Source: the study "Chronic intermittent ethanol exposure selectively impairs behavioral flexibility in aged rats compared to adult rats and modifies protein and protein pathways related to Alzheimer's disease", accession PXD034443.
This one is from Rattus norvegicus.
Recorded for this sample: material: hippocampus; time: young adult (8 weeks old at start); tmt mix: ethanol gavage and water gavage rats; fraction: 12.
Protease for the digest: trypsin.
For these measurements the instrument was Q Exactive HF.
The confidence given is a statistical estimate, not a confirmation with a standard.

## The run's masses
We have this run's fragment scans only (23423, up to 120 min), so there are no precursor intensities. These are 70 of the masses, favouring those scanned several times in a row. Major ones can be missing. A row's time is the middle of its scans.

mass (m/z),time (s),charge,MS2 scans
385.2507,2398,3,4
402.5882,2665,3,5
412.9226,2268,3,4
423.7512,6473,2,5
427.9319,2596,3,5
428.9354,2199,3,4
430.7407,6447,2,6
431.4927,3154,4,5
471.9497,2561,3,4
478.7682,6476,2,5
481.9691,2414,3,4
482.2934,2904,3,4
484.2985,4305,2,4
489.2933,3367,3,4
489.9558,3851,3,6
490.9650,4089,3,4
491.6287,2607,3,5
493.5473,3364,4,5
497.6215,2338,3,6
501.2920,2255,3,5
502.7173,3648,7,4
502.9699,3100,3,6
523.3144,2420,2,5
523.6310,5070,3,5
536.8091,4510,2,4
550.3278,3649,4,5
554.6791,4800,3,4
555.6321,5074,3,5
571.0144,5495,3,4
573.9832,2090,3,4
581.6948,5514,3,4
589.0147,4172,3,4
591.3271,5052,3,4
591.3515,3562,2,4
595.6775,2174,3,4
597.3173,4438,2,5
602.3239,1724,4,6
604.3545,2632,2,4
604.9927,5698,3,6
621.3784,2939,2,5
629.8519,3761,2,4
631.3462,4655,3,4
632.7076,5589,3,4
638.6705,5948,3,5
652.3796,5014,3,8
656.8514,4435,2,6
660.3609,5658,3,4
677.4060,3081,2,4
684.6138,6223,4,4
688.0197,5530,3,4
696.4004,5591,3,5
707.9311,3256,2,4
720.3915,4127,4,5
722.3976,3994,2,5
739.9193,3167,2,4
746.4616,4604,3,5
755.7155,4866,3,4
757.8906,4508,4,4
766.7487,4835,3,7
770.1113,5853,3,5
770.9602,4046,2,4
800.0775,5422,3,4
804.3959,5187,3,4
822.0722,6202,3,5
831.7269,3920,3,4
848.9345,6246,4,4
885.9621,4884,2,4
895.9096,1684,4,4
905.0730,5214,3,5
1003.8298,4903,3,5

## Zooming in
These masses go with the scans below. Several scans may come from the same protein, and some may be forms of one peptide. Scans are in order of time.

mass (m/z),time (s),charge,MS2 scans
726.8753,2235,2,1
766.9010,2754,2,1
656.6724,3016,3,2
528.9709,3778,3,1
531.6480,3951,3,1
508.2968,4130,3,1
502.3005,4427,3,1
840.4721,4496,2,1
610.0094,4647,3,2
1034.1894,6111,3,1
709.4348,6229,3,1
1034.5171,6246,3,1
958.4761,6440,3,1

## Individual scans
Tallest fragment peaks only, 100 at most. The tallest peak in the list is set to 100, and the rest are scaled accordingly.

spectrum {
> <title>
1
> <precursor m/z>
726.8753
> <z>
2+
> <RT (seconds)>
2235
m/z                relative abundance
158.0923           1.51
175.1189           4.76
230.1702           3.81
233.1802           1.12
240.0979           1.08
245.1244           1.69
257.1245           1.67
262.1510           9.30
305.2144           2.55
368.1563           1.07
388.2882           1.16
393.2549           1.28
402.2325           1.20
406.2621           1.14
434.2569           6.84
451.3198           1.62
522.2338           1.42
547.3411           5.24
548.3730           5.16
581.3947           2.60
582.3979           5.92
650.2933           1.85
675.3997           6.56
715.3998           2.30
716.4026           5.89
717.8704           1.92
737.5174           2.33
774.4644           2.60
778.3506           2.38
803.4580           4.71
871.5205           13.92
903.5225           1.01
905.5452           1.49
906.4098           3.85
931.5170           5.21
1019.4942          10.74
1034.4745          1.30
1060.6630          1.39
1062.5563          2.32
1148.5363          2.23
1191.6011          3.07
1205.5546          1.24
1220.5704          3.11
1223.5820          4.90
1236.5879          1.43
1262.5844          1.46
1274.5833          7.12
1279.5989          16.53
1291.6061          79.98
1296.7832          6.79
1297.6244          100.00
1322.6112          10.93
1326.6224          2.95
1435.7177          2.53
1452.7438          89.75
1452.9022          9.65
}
Candidate peptides: {"[TMTpro]-EIQQQMESR": "99%"}
Protein: Kinesin-like protein (Kif3b, A0ABK0LAF7)
Explained peaks:
y1 175.1189
y2 262.1510
y4 522.2338
y5 650.2933
y6 778.3506
y7 906.4098
y8 1019.4942
b1 434.2569
b2 547.3411
b3 675.3997
b4 803.4580
b5 931.5170
b6 1062.5563
b7 1191.6011
y1-NH3 158.0923
y2-NH3 245.1244
a1 406.2621
a5 903.5225
precursor-H2O^2 717.8704
precursor 1452.7438
intact tag 305.2144

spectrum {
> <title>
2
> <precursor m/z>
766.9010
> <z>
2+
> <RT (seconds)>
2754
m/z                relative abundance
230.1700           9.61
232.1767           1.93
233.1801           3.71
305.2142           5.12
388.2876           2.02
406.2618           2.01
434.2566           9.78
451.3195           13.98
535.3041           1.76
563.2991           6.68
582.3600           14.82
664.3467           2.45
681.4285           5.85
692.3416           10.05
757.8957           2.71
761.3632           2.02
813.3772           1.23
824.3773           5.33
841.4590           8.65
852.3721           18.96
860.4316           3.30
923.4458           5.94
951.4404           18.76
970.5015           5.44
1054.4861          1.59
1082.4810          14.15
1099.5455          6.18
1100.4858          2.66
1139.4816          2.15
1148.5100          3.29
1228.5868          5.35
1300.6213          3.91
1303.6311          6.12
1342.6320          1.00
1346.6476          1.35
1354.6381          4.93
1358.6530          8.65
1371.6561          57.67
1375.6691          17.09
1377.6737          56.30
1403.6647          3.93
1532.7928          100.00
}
Candidate peptides: {"[TMTpro]-EEEC[Carbamidomethyl]VMK[TMTpro]": "99%"}
Protein: Protein-tyrosine kinase 2-beta (Ptk2b, P70600)
Explained peaks:
y1 451.3195
y2 582.3600
y3 681.4285
y4 841.4590
y5 970.5015
y6 1099.5455
b1 434.2566
b2 563.2991
b3 692.3416
b4 852.3721
b5 951.4404
b6 1082.4810
a1 406.2618
a2 535.3041
a3 664.3467
a4 824.3773
a5 923.4458
a6 1054.4861
precursor-H2O^2 757.8957
precursor 1532.7928
intact tag 305.2142

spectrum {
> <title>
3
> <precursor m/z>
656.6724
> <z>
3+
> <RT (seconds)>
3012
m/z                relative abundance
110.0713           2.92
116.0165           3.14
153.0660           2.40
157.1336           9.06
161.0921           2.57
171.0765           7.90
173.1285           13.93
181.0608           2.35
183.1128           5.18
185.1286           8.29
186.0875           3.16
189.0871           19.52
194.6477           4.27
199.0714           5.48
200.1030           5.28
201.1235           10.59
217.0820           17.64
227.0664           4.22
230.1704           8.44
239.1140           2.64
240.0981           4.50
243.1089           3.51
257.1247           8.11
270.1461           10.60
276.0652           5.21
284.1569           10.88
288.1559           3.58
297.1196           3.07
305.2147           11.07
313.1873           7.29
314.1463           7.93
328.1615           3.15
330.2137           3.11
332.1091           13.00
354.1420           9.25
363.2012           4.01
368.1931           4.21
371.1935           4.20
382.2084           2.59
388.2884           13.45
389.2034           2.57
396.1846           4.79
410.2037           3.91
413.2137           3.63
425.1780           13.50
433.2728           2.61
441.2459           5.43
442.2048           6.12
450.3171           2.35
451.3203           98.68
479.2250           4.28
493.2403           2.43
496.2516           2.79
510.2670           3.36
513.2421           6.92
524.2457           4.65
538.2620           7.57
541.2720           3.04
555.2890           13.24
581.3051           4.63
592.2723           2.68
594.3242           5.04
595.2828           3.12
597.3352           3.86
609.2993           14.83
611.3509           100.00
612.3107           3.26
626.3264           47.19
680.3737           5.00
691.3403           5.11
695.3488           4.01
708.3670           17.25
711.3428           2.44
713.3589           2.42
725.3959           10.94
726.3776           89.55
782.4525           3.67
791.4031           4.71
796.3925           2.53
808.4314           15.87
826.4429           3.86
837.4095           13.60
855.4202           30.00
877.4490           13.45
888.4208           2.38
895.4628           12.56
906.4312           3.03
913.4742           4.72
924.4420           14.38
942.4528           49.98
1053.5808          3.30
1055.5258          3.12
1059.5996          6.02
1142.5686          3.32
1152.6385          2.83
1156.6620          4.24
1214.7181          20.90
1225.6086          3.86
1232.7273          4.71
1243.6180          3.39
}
Candidate peptides: {"LAQQNAVTSLSEDC[Carbamidomethyl]K[TMTpro]": "99%"}
Protein: Protein-tyrosine kinase 2-beta (Ptk2b, P70600)
Explained peaks:
y1 451.3203
y2 611.3509
y3 726.3776
y4 855.4202
y5 942.4528
y7 1142.5686
y8 1243.6180
b2 185.1286
b3 313.1873
b4 441.2459
b5 555.2890
b6 626.3264
b7 725.3959
b8 826.4429
b9 913.4742
y2-NH3 594.3242
y4-H2O 837.4095
y5-H2O 924.4420
b5-NH3 538.2620
b6-NH3 609.2993
b7-NH3 708.3670
b8-H2O 808.4314
b9-H2O 895.4628
b12-NH3 1225.6086
a2 157.1336
internal-TS-CO 161.0921
internal-TS-H2O 171.0765
internal-VT-CO 173.1285
internal-VT-H2O 183.1128
internal-NA 186.0875
internal-TS 189.0871
internal-SE-H2O 199.0714
internal-AQ 200.1030
internal-VT 201.1235
internal-SE 217.0820
internal-QN 243.1089
internal-QQ 257.1247
internal-VTS-H2O 270.1461
internal-DC[Carbamidomethyl] 276.0652
internal-VTS 288.1559
internal-QNA 314.1463
internal-AQQ 328.1615
internal-SED 332.1091
internal-TSLS 389.2034
internal-QNAV 413.2137
internal-AQQN 442.2048
intact tag 305.2147

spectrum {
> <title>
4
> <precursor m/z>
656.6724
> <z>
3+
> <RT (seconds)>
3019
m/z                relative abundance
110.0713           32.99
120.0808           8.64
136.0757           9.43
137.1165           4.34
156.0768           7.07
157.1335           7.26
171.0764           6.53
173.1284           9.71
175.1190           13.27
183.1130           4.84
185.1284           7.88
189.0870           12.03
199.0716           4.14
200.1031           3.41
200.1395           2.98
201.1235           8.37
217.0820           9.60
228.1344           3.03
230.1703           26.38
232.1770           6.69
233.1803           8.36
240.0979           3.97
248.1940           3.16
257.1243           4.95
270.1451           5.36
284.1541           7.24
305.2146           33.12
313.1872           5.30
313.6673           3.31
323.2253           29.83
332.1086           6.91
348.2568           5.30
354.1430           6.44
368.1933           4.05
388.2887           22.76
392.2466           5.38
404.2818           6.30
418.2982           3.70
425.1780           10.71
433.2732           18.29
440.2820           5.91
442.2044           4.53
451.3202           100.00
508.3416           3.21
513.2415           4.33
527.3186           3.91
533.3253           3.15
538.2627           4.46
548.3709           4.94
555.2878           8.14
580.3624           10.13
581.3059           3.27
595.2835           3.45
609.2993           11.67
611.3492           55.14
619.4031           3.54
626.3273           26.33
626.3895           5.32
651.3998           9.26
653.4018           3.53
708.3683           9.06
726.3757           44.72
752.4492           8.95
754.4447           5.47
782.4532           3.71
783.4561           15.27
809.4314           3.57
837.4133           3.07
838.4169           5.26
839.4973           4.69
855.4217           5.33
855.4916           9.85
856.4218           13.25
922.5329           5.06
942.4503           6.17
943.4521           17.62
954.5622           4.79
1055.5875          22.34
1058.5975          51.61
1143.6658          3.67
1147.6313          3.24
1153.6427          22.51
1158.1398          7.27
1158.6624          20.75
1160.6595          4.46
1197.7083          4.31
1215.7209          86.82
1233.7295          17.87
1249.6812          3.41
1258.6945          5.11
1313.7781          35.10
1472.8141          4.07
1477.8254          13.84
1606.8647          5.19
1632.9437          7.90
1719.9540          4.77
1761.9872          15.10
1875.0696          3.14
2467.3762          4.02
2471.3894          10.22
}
The same precursor as scan 3 and at about the same time. Recurring here: scan 3's b3, b5, b6, y1, y2, y3, y4 and y5.
Candidate peptides: {"LAQQNAVTSLSEDC[Carbamidomethyl]K[TMTpro]": "99%"}
Protein: Protein-tyrosine kinase 2-beta (Ptk2b, P70600)
Explained peaks:
y1 451.3202
y2 611.3492
y3 726.3757
y4 855.4217
y5 942.4503
b2 185.1284
b3 313.1872
b5 555.2878
b6 626.3273
y4-H2O 837.4133
b5-NH3 538.2627
b6-NH3 609.2993
b7-NH3 708.3683
a2 157.1335
internal-SED 332.1086
internal-AQQN 442.2044
intact tag 305.2146

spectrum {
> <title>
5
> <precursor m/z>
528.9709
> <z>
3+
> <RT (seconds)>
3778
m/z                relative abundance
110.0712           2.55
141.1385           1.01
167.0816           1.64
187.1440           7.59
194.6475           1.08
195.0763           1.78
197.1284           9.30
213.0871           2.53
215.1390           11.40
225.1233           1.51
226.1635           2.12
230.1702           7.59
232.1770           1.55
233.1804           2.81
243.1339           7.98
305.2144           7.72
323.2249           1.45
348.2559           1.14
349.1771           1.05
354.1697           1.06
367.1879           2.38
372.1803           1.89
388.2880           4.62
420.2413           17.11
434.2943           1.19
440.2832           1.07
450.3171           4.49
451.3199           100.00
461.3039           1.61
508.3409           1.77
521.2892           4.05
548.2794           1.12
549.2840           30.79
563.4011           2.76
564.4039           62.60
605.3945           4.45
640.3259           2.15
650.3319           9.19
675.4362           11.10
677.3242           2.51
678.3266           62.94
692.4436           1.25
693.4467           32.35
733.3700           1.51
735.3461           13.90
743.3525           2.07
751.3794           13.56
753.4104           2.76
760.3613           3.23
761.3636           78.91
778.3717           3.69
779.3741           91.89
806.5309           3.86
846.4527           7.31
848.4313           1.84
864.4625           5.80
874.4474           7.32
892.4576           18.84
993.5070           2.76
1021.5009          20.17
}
Candidate peptides: {"[TMTpro]-DEETLELK[TMTpro]": "99%"}
Protein: Kinesin-like protein (Kif3b, A0ABK0LAF7)
Explained peaks:
y1 451.3199
y1^2 226.1635
y2 564.4039
y3 693.4467
y4 806.5309
b1 420.2413
b2 549.2840
b3 678.3266
b4 779.3741
b5 892.4576
b6 1021.5009
y1-NH3 434.2943
y3-H2O 675.4362
b4-H2O 761.3636
b5-H2O 874.4474
a2 521.2892
a3 650.3319
a4 751.3794
a5 864.4625
a6 993.5070
internal-TL-CO 187.1440
internal-TL-H2O 197.1284
internal-TL 215.1390
internal-LE-H2O 225.1233
internal-LE 243.1339
intact tag 305.2144

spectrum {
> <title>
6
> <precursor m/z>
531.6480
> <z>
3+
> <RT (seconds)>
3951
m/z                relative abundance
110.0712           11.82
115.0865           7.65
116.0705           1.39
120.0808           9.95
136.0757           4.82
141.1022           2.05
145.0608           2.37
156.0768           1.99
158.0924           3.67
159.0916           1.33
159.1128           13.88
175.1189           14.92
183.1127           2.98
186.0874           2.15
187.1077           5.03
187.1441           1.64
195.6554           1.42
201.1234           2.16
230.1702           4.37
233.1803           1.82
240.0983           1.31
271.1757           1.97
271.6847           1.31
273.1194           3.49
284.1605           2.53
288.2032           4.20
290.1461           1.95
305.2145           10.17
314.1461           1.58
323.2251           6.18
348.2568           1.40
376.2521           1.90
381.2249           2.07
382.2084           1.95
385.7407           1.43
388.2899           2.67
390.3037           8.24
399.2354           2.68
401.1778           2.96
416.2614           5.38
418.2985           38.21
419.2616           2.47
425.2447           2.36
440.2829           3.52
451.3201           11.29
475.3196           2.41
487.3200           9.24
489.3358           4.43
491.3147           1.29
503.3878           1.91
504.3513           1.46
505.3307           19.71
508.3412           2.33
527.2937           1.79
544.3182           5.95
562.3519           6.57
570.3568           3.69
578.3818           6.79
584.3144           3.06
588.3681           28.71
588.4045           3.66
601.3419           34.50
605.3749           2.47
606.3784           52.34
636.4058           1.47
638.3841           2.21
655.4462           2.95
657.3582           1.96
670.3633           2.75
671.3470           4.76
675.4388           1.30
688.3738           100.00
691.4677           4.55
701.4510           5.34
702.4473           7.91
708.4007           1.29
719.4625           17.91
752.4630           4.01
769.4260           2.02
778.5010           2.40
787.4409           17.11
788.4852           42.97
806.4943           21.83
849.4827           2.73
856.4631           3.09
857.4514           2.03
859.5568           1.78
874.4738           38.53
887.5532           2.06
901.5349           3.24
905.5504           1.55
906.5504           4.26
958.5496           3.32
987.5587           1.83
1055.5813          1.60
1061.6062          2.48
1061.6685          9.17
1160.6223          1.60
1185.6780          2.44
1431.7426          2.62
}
Candidate peptides: {"[TMTpro]-LSTLSVSGQQLR": "99%"}
Protein: Progestin and adipoQ receptor family member VIII (Paqr8, A0A8I5XVB9)
Explained peaks:
y1 175.1189
y2 288.2032
y3 416.2614
y4 544.3182
y5 601.3419
y6 688.3738
y7 787.4409
y8 874.4738
y9 987.5587
b1 418.2985
b2 505.3307
b3 606.3784
b4 719.4625
b5 806.4943
y1-NH3 158.0924
y2-NH3 271.1757
y3-NH3 399.2354
y4-NH3 527.2937
y5-NH3 584.3144
y6-H2O 670.3633
y6-NH3 671.3470
y7-H2O 769.4260
y8-H2O 856.4631
y8-NH3 857.4514
b2-H2O 487.3200
b3-H2O 588.3681
b4-H2O 701.4510
b5-H2O 788.4852
b6-H2O 887.5532
a1 390.3037
a3 578.3818
a4 691.4677
a5 778.5010
internal-SG 145.0608
internal-SV-CO 159.1128
internal-LS-H2O 183.1127
internal-GQ 186.0874
internal-SV 187.1077
internal-LS 201.1234
internal-SGQ 273.1194
internal-GQQ 314.1461
internal-SGQQ 401.1778
intact tag 305.2145

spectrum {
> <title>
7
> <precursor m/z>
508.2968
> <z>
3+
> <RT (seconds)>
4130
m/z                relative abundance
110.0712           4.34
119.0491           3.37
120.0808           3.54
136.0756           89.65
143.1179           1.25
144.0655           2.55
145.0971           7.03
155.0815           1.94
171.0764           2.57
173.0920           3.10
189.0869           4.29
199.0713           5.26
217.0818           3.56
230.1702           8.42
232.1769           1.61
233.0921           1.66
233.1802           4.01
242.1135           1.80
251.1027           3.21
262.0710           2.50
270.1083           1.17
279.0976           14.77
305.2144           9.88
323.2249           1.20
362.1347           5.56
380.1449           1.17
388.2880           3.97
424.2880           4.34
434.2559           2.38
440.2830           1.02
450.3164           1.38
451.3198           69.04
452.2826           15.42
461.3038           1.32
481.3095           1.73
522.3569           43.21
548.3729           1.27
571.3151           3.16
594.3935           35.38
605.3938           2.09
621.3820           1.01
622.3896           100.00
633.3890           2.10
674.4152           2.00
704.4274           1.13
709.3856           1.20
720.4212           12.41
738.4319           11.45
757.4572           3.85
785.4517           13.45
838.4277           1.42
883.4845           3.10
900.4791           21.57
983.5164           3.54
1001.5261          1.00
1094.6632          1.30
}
Candidate peptides: {"[TMTpro]-FGIYDTAK[TMTpro]": "99%"}
Protein: ADP/ATP translocase 2 (Slc25a5, Q09073)
Explained peaks:
y1 451.3198
y2 522.3569
y4 738.4319
b1 452.2826
b3 622.3896
b4 785.4517
b5 900.4791
b6 1001.5261
y3-H2O 605.3938
y4-H2O 720.4212
y5-H2O 883.4845
b6-H2O 983.5164
a1 424.2880
a2 481.3095
a3 594.3935
a4 757.4572
internal-TA-CO 145.0971
internal-TA-H2O 155.0815
internal-TA 173.0920
internal-DT-CO 189.0869
internal-DT-H2O 199.0713
internal-DT 217.0818
internal-YD-CO 251.1027
internal-YD 279.0976
internal-YDT-H2O 362.1347
internal-YDT 380.1449
imm F 120.0808
imm Y 136.0756
intact tag 305.2144

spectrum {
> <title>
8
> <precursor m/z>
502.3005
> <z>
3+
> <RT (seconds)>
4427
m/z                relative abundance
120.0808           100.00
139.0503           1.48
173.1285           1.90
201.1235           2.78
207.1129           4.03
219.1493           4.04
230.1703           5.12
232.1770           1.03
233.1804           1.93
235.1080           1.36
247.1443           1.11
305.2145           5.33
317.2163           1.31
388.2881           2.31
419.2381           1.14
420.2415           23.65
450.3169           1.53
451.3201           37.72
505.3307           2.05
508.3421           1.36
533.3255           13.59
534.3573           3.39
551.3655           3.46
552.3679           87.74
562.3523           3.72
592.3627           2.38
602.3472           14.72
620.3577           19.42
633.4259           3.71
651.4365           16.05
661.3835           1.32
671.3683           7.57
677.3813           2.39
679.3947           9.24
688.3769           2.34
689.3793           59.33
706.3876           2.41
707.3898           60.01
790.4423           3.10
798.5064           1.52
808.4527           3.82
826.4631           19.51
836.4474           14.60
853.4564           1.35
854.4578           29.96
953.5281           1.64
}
Candidate peptides: {"[TMTpro]-DLSSFVTK[TMTpro]": "99%"}
Protein: Kinesin-like protein (Kif3b, A0ABK0LAF7)
Explained peaks:
y1 451.3201
y2 552.3679
y3 651.4365
y4 798.5064
b1 420.2415
b2 533.3255
b3 620.3577
b4 707.3898
b5 854.4578
b6 953.5281
y2-H2O 534.3573
y3-H2O 633.4259
y3-H2O^2 317.2163
b3-H2O 602.3472
b4-H2O 689.3793
b5-H2O 836.4474
a2 505.3307
a3 592.3627
a4 679.3947
a5 826.4631
internal-LS-CO 173.1285
internal-LS 201.1235
internal-SF-CO 207.1129
internal-FV-CO 219.1493
internal-SF 235.1080
internal-FV 247.1443
imm F 120.0808
intact tag 305.2145

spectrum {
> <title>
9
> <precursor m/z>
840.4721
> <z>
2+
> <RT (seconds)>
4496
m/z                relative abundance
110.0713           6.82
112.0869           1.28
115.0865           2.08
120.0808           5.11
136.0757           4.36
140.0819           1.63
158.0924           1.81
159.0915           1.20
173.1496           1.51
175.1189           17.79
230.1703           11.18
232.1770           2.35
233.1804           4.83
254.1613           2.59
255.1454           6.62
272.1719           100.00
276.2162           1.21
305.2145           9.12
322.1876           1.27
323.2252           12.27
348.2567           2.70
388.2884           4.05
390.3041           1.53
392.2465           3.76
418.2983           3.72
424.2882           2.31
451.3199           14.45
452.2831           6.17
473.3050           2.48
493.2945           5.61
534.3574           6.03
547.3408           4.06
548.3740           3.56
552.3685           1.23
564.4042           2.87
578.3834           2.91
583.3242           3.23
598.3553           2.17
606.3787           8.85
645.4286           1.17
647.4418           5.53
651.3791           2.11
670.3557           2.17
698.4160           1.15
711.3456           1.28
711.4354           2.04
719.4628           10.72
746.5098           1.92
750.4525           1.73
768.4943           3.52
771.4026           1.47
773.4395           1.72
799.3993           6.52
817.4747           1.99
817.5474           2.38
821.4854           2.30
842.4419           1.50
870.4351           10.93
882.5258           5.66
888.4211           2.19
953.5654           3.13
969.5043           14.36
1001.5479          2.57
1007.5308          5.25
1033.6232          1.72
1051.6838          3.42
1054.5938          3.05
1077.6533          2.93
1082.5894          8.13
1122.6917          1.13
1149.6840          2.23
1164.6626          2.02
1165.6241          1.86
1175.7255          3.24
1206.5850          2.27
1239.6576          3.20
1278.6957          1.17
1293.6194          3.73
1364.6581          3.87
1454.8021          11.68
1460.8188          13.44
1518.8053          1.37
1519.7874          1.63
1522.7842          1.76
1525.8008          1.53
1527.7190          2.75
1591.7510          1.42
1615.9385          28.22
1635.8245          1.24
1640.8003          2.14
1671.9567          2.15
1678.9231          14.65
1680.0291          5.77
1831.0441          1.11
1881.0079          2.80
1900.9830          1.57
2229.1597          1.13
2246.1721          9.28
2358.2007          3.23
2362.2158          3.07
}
Candidate peptides: {"[TMTpro]-FMSEAVIM[Oxidation]K[TMTpro]": "90%"}
Protein: Protein-tyrosine kinase 2-beta (Ptk2b, P70600)
Explained peaks:
y1 451.3199
y2 598.3553
y3 711.4354
b1 452.2831
b2 583.3242
b3 670.3557
b4 799.3993
b5 870.4351
b6 969.5043
b7 1082.5894
y2-CH4SO 534.3574
y3-CH4SO 647.4418
y4-CH4SO 746.5098
y5-CH4SO 817.5474
y7-CH4SO 1033.6232
y8-CH4SO 1164.6626
b8-CH4SO 1165.6241
a1 424.2882
a4 771.4026
a5 842.4419
a7 1054.5938
imm F 120.0808
intact tag 305.2145

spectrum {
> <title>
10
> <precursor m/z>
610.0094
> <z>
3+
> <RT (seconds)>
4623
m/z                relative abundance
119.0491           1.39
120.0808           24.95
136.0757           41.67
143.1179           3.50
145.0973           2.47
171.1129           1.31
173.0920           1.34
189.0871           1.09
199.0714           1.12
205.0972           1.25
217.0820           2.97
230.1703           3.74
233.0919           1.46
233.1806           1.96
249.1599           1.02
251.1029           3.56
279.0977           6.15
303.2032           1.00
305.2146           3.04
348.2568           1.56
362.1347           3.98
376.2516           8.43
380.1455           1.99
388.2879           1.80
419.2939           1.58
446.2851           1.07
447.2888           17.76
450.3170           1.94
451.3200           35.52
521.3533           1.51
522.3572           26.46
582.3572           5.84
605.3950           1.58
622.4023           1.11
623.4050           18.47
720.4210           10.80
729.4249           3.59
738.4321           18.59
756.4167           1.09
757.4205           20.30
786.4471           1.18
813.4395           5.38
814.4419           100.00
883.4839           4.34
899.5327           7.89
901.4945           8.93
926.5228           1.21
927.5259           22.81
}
Relative to scan 7, the neutral mass is about 305.14 Da heavier. Recurring here: scan 7's y1, y2 and y4. Shifted by that mass: scan 7's b1 to 757.4205 (b4 here), b3 to 927.5259 (b6 here).
Candidate peptides: {"[TMTpro]-AAYFGIYDTAK[TMTpro]": "99%"}
Protein: ADP/ATP translocase 2 (Slc25a5, Q09073)
Explained peaks:
y1 451.3200
y2 522.3572
y3 623.4050
y4 738.4321
y5 901.4945
b1 376.2516
b2 447.2888
b4 757.4205
b5 814.4419
b6 927.5259
y3-H2O 605.3950
y3-H2O^2 303.2032
y4-H2O 720.4210
y5-H2O 883.4839
a1 348.2568
a2 419.2939
a3 582.3572
a4 729.4249
a5 786.4471
a6 899.5327
internal-GI-CO 143.1179
internal-TA-CO 145.0973
internal-GI 171.1129
internal-TA 173.0920
internal-DT-CO 189.0871
internal-DT-H2O 199.0714
internal-FG 205.0972
internal-DT 217.0820
internal-YD-CO 251.1029
internal-YD 279.0977
internal-YDT-H2O 362.1347
internal-YDT 380.1455
imm F 120.0808
imm Y 136.0757
intact tag 305.2146

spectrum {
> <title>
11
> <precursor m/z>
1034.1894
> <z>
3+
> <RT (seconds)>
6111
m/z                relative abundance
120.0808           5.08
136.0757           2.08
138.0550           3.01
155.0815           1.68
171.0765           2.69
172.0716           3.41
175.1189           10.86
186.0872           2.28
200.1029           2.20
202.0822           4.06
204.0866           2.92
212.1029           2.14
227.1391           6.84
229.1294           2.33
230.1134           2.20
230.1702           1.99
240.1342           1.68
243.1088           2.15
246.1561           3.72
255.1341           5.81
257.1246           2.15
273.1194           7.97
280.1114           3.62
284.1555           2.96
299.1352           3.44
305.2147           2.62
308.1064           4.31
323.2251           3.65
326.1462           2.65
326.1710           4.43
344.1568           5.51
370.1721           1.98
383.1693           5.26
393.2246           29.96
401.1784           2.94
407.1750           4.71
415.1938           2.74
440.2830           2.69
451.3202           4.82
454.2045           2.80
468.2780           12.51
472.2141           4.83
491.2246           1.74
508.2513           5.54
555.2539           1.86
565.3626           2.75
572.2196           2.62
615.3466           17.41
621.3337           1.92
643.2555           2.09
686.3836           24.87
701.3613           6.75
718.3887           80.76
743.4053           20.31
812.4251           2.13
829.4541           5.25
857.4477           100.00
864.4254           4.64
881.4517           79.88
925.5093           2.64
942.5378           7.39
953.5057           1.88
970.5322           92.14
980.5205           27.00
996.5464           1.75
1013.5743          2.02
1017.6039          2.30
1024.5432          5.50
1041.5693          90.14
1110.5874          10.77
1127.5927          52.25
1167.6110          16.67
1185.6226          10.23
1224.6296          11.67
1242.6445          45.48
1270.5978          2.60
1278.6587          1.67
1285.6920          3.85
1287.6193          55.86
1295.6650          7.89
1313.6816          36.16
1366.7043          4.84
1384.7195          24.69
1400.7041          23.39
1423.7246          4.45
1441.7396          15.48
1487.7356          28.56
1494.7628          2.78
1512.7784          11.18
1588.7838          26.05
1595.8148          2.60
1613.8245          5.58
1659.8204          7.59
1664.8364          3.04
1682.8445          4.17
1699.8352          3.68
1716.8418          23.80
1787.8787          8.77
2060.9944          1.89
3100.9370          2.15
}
Candidate peptides: {"[TMTpro]-YFAGNLASGGAAGATSLC[Carbamidomethyl]FVYPLDFAR": "99%"}
Protein: ADP/ATP translocase 2 (Slc25a5, Q09073) (or a close relative)
Explained peaks:
y1 175.1189
y2 246.1561
y3 393.2246
y4 508.2513
y5 621.3337
y6 718.3887
y7 881.4517
y8 980.5205
y9 1127.5927
y10 1287.6193
y11 1400.7041
y12 1487.7356
y13 1588.7838
y14 1659.8204
y15 1716.8418
y16 1787.8787
b1 468.2780
b2 615.3466
b3 686.3836
b4 743.4053
b5 857.4477
b6 970.5322
b7 1041.5693
b9 1185.6226
b10 1242.6445
b11 1313.6816
b12 1384.7195
b13 1441.7396
b14 1512.7784
b15 1613.8245
y2-NH3 229.1294
y4-NH3 491.2246
y6-NH3 701.3613
y7-NH3 864.4254
y10-NH3 1270.5978
b6-NH3 953.5057
b7-NH3 1024.5432
b8-H2O 1110.5874
b9-H2O 1167.6110
b10-H2O 1224.6296
b11-H2O 1295.6650
b12-H2O 1366.7043
b13-H2O 1423.7246
b14-H2O 1494.7628
b15-H2O 1595.8148
b16-H2O 1682.8445
a1 440.2830
a5 829.4541
a6 942.5378
a7 1013.5743
a11 1285.6920
internal-GN 172.0716
internal-GGA 186.0872
internal-GAA 200.1029
internal-SGG 202.0822
internal-GAT-H2O 212.1029
internal-GAT 230.1134
internal-AGN 243.1088
internal-GGAA 257.1246
internal-ASGG 273.1194
internal-C[Carbamidomethyl]F-CO 280.1114
internal-C[Carbamidomethyl]F 308.1064
internal-PLD 326.1710
internal-C[Carbamidomethyl]FV 407.1750
imm F 120.0808
imm Y 136.0757
intact tag 305.2147

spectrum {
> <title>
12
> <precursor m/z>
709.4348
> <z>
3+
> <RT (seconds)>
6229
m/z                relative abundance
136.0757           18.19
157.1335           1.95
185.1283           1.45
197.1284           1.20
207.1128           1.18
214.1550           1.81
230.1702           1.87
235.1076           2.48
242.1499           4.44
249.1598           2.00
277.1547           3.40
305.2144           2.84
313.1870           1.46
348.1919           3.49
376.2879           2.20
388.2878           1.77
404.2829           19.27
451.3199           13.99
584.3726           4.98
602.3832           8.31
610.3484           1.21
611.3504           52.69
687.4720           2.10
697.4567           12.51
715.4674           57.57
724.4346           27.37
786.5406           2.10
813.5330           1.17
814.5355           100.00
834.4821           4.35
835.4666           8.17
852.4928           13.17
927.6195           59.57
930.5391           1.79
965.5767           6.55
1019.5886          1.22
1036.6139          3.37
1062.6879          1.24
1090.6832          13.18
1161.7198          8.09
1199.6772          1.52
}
Candidate peptides: {"[TMTpro]-VPTLVLYALQIC[Carbamidomethyl]K[TMTpro]": "99%"}
Protein: Protein-tyrosine kinase 2-beta (Ptk2b, P70600)
Explained peaks:
y1 451.3199
y2 611.3504
y3 724.4346
y4 852.4928
y5 965.5767
y6 1036.6139
y7 1199.6772
b1 404.2829
b3 602.3832
b4 715.4674
b5 814.5355
b6 927.6195
b7 1090.6832
b8 1161.7198
y4-H2O 834.4821
y4-NH3 835.4666
y6-NH3 1019.5886
b3-H2O 584.3726
b4-H2O 697.4567
a1 376.2879
a4 687.4720
a5 786.5406
a7 1062.6879
internal-AL-CO 157.1335
internal-AL 185.1283
internal-YA-CO 207.1128
internal-LQ-CO 214.1550
internal-YA 235.1076
internal-LQ 242.1499
internal-LY-CO 249.1598
internal-LY 277.1547
internal-ALQ 313.1870
internal-LYA 348.1919
imm Y 136.0757
intact tag 305.2144

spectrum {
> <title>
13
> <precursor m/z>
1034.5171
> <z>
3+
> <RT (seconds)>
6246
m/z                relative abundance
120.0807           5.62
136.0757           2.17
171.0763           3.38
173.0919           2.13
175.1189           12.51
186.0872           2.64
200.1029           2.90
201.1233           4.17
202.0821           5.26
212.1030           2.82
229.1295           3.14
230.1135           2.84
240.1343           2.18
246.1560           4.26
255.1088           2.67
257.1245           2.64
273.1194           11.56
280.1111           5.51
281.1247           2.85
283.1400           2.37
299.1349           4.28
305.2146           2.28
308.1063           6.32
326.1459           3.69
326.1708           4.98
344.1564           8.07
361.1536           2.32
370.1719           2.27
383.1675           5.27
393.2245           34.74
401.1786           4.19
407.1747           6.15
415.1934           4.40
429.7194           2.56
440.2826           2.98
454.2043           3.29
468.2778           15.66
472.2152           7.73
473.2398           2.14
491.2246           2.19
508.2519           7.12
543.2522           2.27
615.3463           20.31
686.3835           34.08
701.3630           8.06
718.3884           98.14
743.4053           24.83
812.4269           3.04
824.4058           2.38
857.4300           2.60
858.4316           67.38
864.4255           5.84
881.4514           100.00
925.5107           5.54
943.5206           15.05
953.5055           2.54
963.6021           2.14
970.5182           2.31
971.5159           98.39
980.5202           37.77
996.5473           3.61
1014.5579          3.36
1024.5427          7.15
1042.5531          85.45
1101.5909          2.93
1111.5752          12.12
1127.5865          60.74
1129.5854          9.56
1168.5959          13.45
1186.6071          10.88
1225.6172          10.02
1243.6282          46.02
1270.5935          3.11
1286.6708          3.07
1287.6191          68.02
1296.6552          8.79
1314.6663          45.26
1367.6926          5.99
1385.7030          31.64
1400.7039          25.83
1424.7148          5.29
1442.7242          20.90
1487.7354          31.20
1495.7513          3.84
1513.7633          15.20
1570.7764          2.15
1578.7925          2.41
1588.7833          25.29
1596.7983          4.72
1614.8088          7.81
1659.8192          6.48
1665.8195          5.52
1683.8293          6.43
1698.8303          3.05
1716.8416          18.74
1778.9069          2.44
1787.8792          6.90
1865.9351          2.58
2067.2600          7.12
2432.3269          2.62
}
Compared with scan 11, the neutral mass is about 0.98 Da heavier. The peaks in common include that scan's y9, y10, y11, y12, y13, y14, y15 and y16. Moved by the same mass: that scan's b5 to 858.4316, b6 to 971.5159, b7 to 1042.5531, b9 to 1186.6071, b10 to 1243.6282.
Candidate peptides: {"[TMTpro]-YFAGN[Deamidated]LASGGAAGATSLC[Carbamidomethyl]FVYPLDFAR": "99%"}
Protein: ADP/ATP translocase 2 (Slc25a5, Q09073) (or a close relative)
Explained peaks:
y1 175.1189
y2 246.1560
y3 393.2245
y4 508.2519
y6 718.3884
y7 881.4514
y8 980.5202
y9 1127.5865
y10 1287.6191
y11 1400.7039
y12 1487.7354
y13 1588.7833
y14 1659.8192
y15 1716.8416
y16 1787.8792
b1 468.2778
b2 615.3463
b3 686.3835
b4 743.4053
b5 858.4316
b6 971.5159
b7 1042.5531
b8 1129.5854
b9 1186.6071
b10 1243.6282
b11 1314.6663
b12 1385.7030
b13 1442.7242
b14 1513.7633
b15 1614.8088
y2-NH3 229.1295
y4-NH3 491.2246
y6-NH3 701.3630
y7-NH3 864.4255
y10-NH3 1270.5935
y13-H2O 1570.7764
y15-H2O 1698.8303
b6-H2O 953.5055
b7-H2O 1024.5427
b8-H2O 1111.5752
b9-H2O 1168.5959
b10-H2O 1225.6172
b11-H2O 1296.6552
b12-H2O 1367.6926
b13-H2O 1424.7148
b14-H2O 1495.7513
b15-H2O 1596.7983
b16-H2O 1683.8293
a1 440.2826
a6 943.5206
a7 1014.5579
a8 1101.5909
a11 1286.6708
internal-AT 173.0919
internal-GGA 186.0872
internal-GAA 200.1029
internal-SL 201.1233
internal-SGG 202.0821
internal-GAT-H2O 212.1030
internal-GAT 230.1135
internal-GGAA 257.1245
internal-ASGG 273.1194
internal-C[Carbamidomethyl]F-CO 280.1111
internal-C[Carbamidomethyl]F 308.1063
internal-PLD 326.1708
internal-SLC[Carbamidomethyl] 361.1536
internal-C[Carbamidomethyl]FV 407.1747
internal-PLDF 473.2398
imm F 120.0807
imm Y 136.0757
intact tag 305.2146

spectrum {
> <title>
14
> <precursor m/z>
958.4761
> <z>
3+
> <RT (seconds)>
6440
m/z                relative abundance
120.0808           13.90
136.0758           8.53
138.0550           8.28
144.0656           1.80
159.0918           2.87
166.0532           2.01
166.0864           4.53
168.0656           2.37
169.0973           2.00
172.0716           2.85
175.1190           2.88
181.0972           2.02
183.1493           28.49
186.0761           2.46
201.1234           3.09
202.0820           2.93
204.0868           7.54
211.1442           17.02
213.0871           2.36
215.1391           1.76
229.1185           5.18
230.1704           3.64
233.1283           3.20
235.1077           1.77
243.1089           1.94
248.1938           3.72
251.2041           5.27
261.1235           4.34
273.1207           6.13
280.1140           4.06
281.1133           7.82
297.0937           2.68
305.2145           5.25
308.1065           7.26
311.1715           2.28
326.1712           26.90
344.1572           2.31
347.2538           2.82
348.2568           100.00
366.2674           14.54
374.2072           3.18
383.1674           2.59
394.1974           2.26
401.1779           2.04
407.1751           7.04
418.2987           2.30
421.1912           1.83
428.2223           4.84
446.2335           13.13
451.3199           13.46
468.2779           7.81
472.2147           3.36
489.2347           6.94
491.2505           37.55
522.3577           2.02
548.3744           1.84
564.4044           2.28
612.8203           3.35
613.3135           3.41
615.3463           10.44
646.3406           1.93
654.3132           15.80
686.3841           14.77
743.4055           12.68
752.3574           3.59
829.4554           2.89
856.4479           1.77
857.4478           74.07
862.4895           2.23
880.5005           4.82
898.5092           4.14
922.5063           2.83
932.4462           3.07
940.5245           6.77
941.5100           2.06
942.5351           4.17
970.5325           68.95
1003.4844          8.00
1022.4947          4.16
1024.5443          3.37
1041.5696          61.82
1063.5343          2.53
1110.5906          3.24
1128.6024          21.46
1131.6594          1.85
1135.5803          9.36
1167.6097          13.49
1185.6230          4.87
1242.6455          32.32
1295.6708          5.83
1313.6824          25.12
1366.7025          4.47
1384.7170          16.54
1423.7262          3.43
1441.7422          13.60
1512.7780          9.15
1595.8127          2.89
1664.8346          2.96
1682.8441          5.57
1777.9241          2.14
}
Relative to scan 11, the neutral mass is about 227.14 Da lighter. Shared peaks include that scan's b6, b7, b9, b10, b11, b12, b13 and b14. Moved by the same mass: that scan's y3 to 166.0864 (y1 here), y4 to 281.1133 (y2 here), y5 to 394.1974 (y3 here), y6 to 491.2505 (y4 here), y7 to 654.3132 (y5 here).
Candidate peptides: {"[TMTpro]-YFAGNLASGGAAGATSLC[Carbamidomethyl]FVYPLDF": "99%"}
Protein: ADP/ATP translocase 2 (Slc25a5, Q09073) (or a close relative)
Explained peaks:
y1 166.0864
y2 281.1133
y3 394.1974
y4 491.2505
y5 654.3132
b1 468.2779
b2 615.3463
b3 686.3841
b4 743.4055
b5 857.4478
b6 970.5325
b7 1041.5696
b8 1128.6024
b9 1185.6230
b10 1242.6455
b11 1313.6824
b12 1384.7170
b13 1441.7422
b14 1512.7780
b7-NH3 1024.5443
b8-H2O 1110.5906
b9-H2O 1167.6097
b11-H2O 1295.6708
b12-H2O 1366.7025
b13-H2O 1423.7262
b15-H2O 1595.8127
b16-H2O 1682.8441
a5 829.4554
a6 942.5351
internal-GN 172.0716
internal-PL-CO 183.1493
internal-SL 201.1234
internal-SGG 202.0820
internal-PL 211.1442
internal-LD 229.1185
internal-YP-CO 233.1283
internal-AGN 243.1089
internal-YP 261.1235
internal-ASGG 273.1207
internal-C[Carbamidomethyl]F-CO 280.1140
internal-C[Carbamidomethyl]F 308.1065
internal-PLD 326.1712
internal-YPL 374.2072
internal-C[Carbamidomethyl]FV 407.1751
internal-LC[Carbamidomethyl]F 421.1912
internal-YPLD 489.2347
imm F 120.0808
imm Y 136.0758
intact tag 305.2145

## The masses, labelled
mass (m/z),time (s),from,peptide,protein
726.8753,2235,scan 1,[TMTpro]-EIQQQMESR,Kif3b
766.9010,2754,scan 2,[TMTpro]-EEEC[Carbamidomethyl]VMK[TMTpro],Ptk2b
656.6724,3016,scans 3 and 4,LAQQNAVTSLSEDC[Carbamidomethyl]K[TMTpro],Ptk2b
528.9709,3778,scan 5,[TMTpro]-DEETLELK[TMTpro],Kif3b
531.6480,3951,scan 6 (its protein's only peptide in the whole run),[TMTpro]-LSTLSVSGQQLR,Paqr8 (rests on one peptide)
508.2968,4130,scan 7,[TMTpro]-FGIYDTAK[TMTpro],Slc25a5
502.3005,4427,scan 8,[TMTpro]-DLSSFVTK[TMTpro],Kif3b
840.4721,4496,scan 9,[TMTpro]-FMSEAVIM[Oxidation]K[TMTpro],Ptk2b
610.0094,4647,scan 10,[TMTpro]-AAYFGIYDTAK[TMTpro],Slc25a5
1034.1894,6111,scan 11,[TMTpro]-YFAGNLASGGAAGATSLC[Carbamidomethyl]FVYPLDFAR,Slc25a5 (or a close relative)
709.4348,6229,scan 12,[TMTpro]-VPTLVLYALQIC[Carbamidomethyl]K[TMTpro],Ptk2b
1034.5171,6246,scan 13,[TMTpro]-YFAGN[Deamidated]LASGGAAGATSLC[Carbamidomethyl]FVYPLDFAR,Slc25a5 (or a close relative)
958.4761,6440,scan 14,[TMTpro]-YFAGNLASGGAAGATSLC[Carbamidomethyl]FVYPLDF,Slc25a5 (or a close relative)

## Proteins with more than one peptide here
- Scans 1, 5 and 8: 3 peptides of Kinesin-like protein (Kif3b, A0ABK0LAF7). These scans cover residues 178-185 and 508-524 of its 747 residues.
- Scans 2, 3, 4, 9 and 12: 4 peptides of Protein-tyrosine kinase 2-beta (Ptk2b, P70600). These scans cover residues 243-249, 471-479, 523-535 and 959-973 of its 1009 residues.
- Scans 7, 10, 11, 13 and 14: 4 peptides of ADP/ATP translocase 2 (Slc25a5, Q09073). These scans cover residues 112-138 and 189-199 of its 298 residues. 2 of the peptides could also come from a close relative.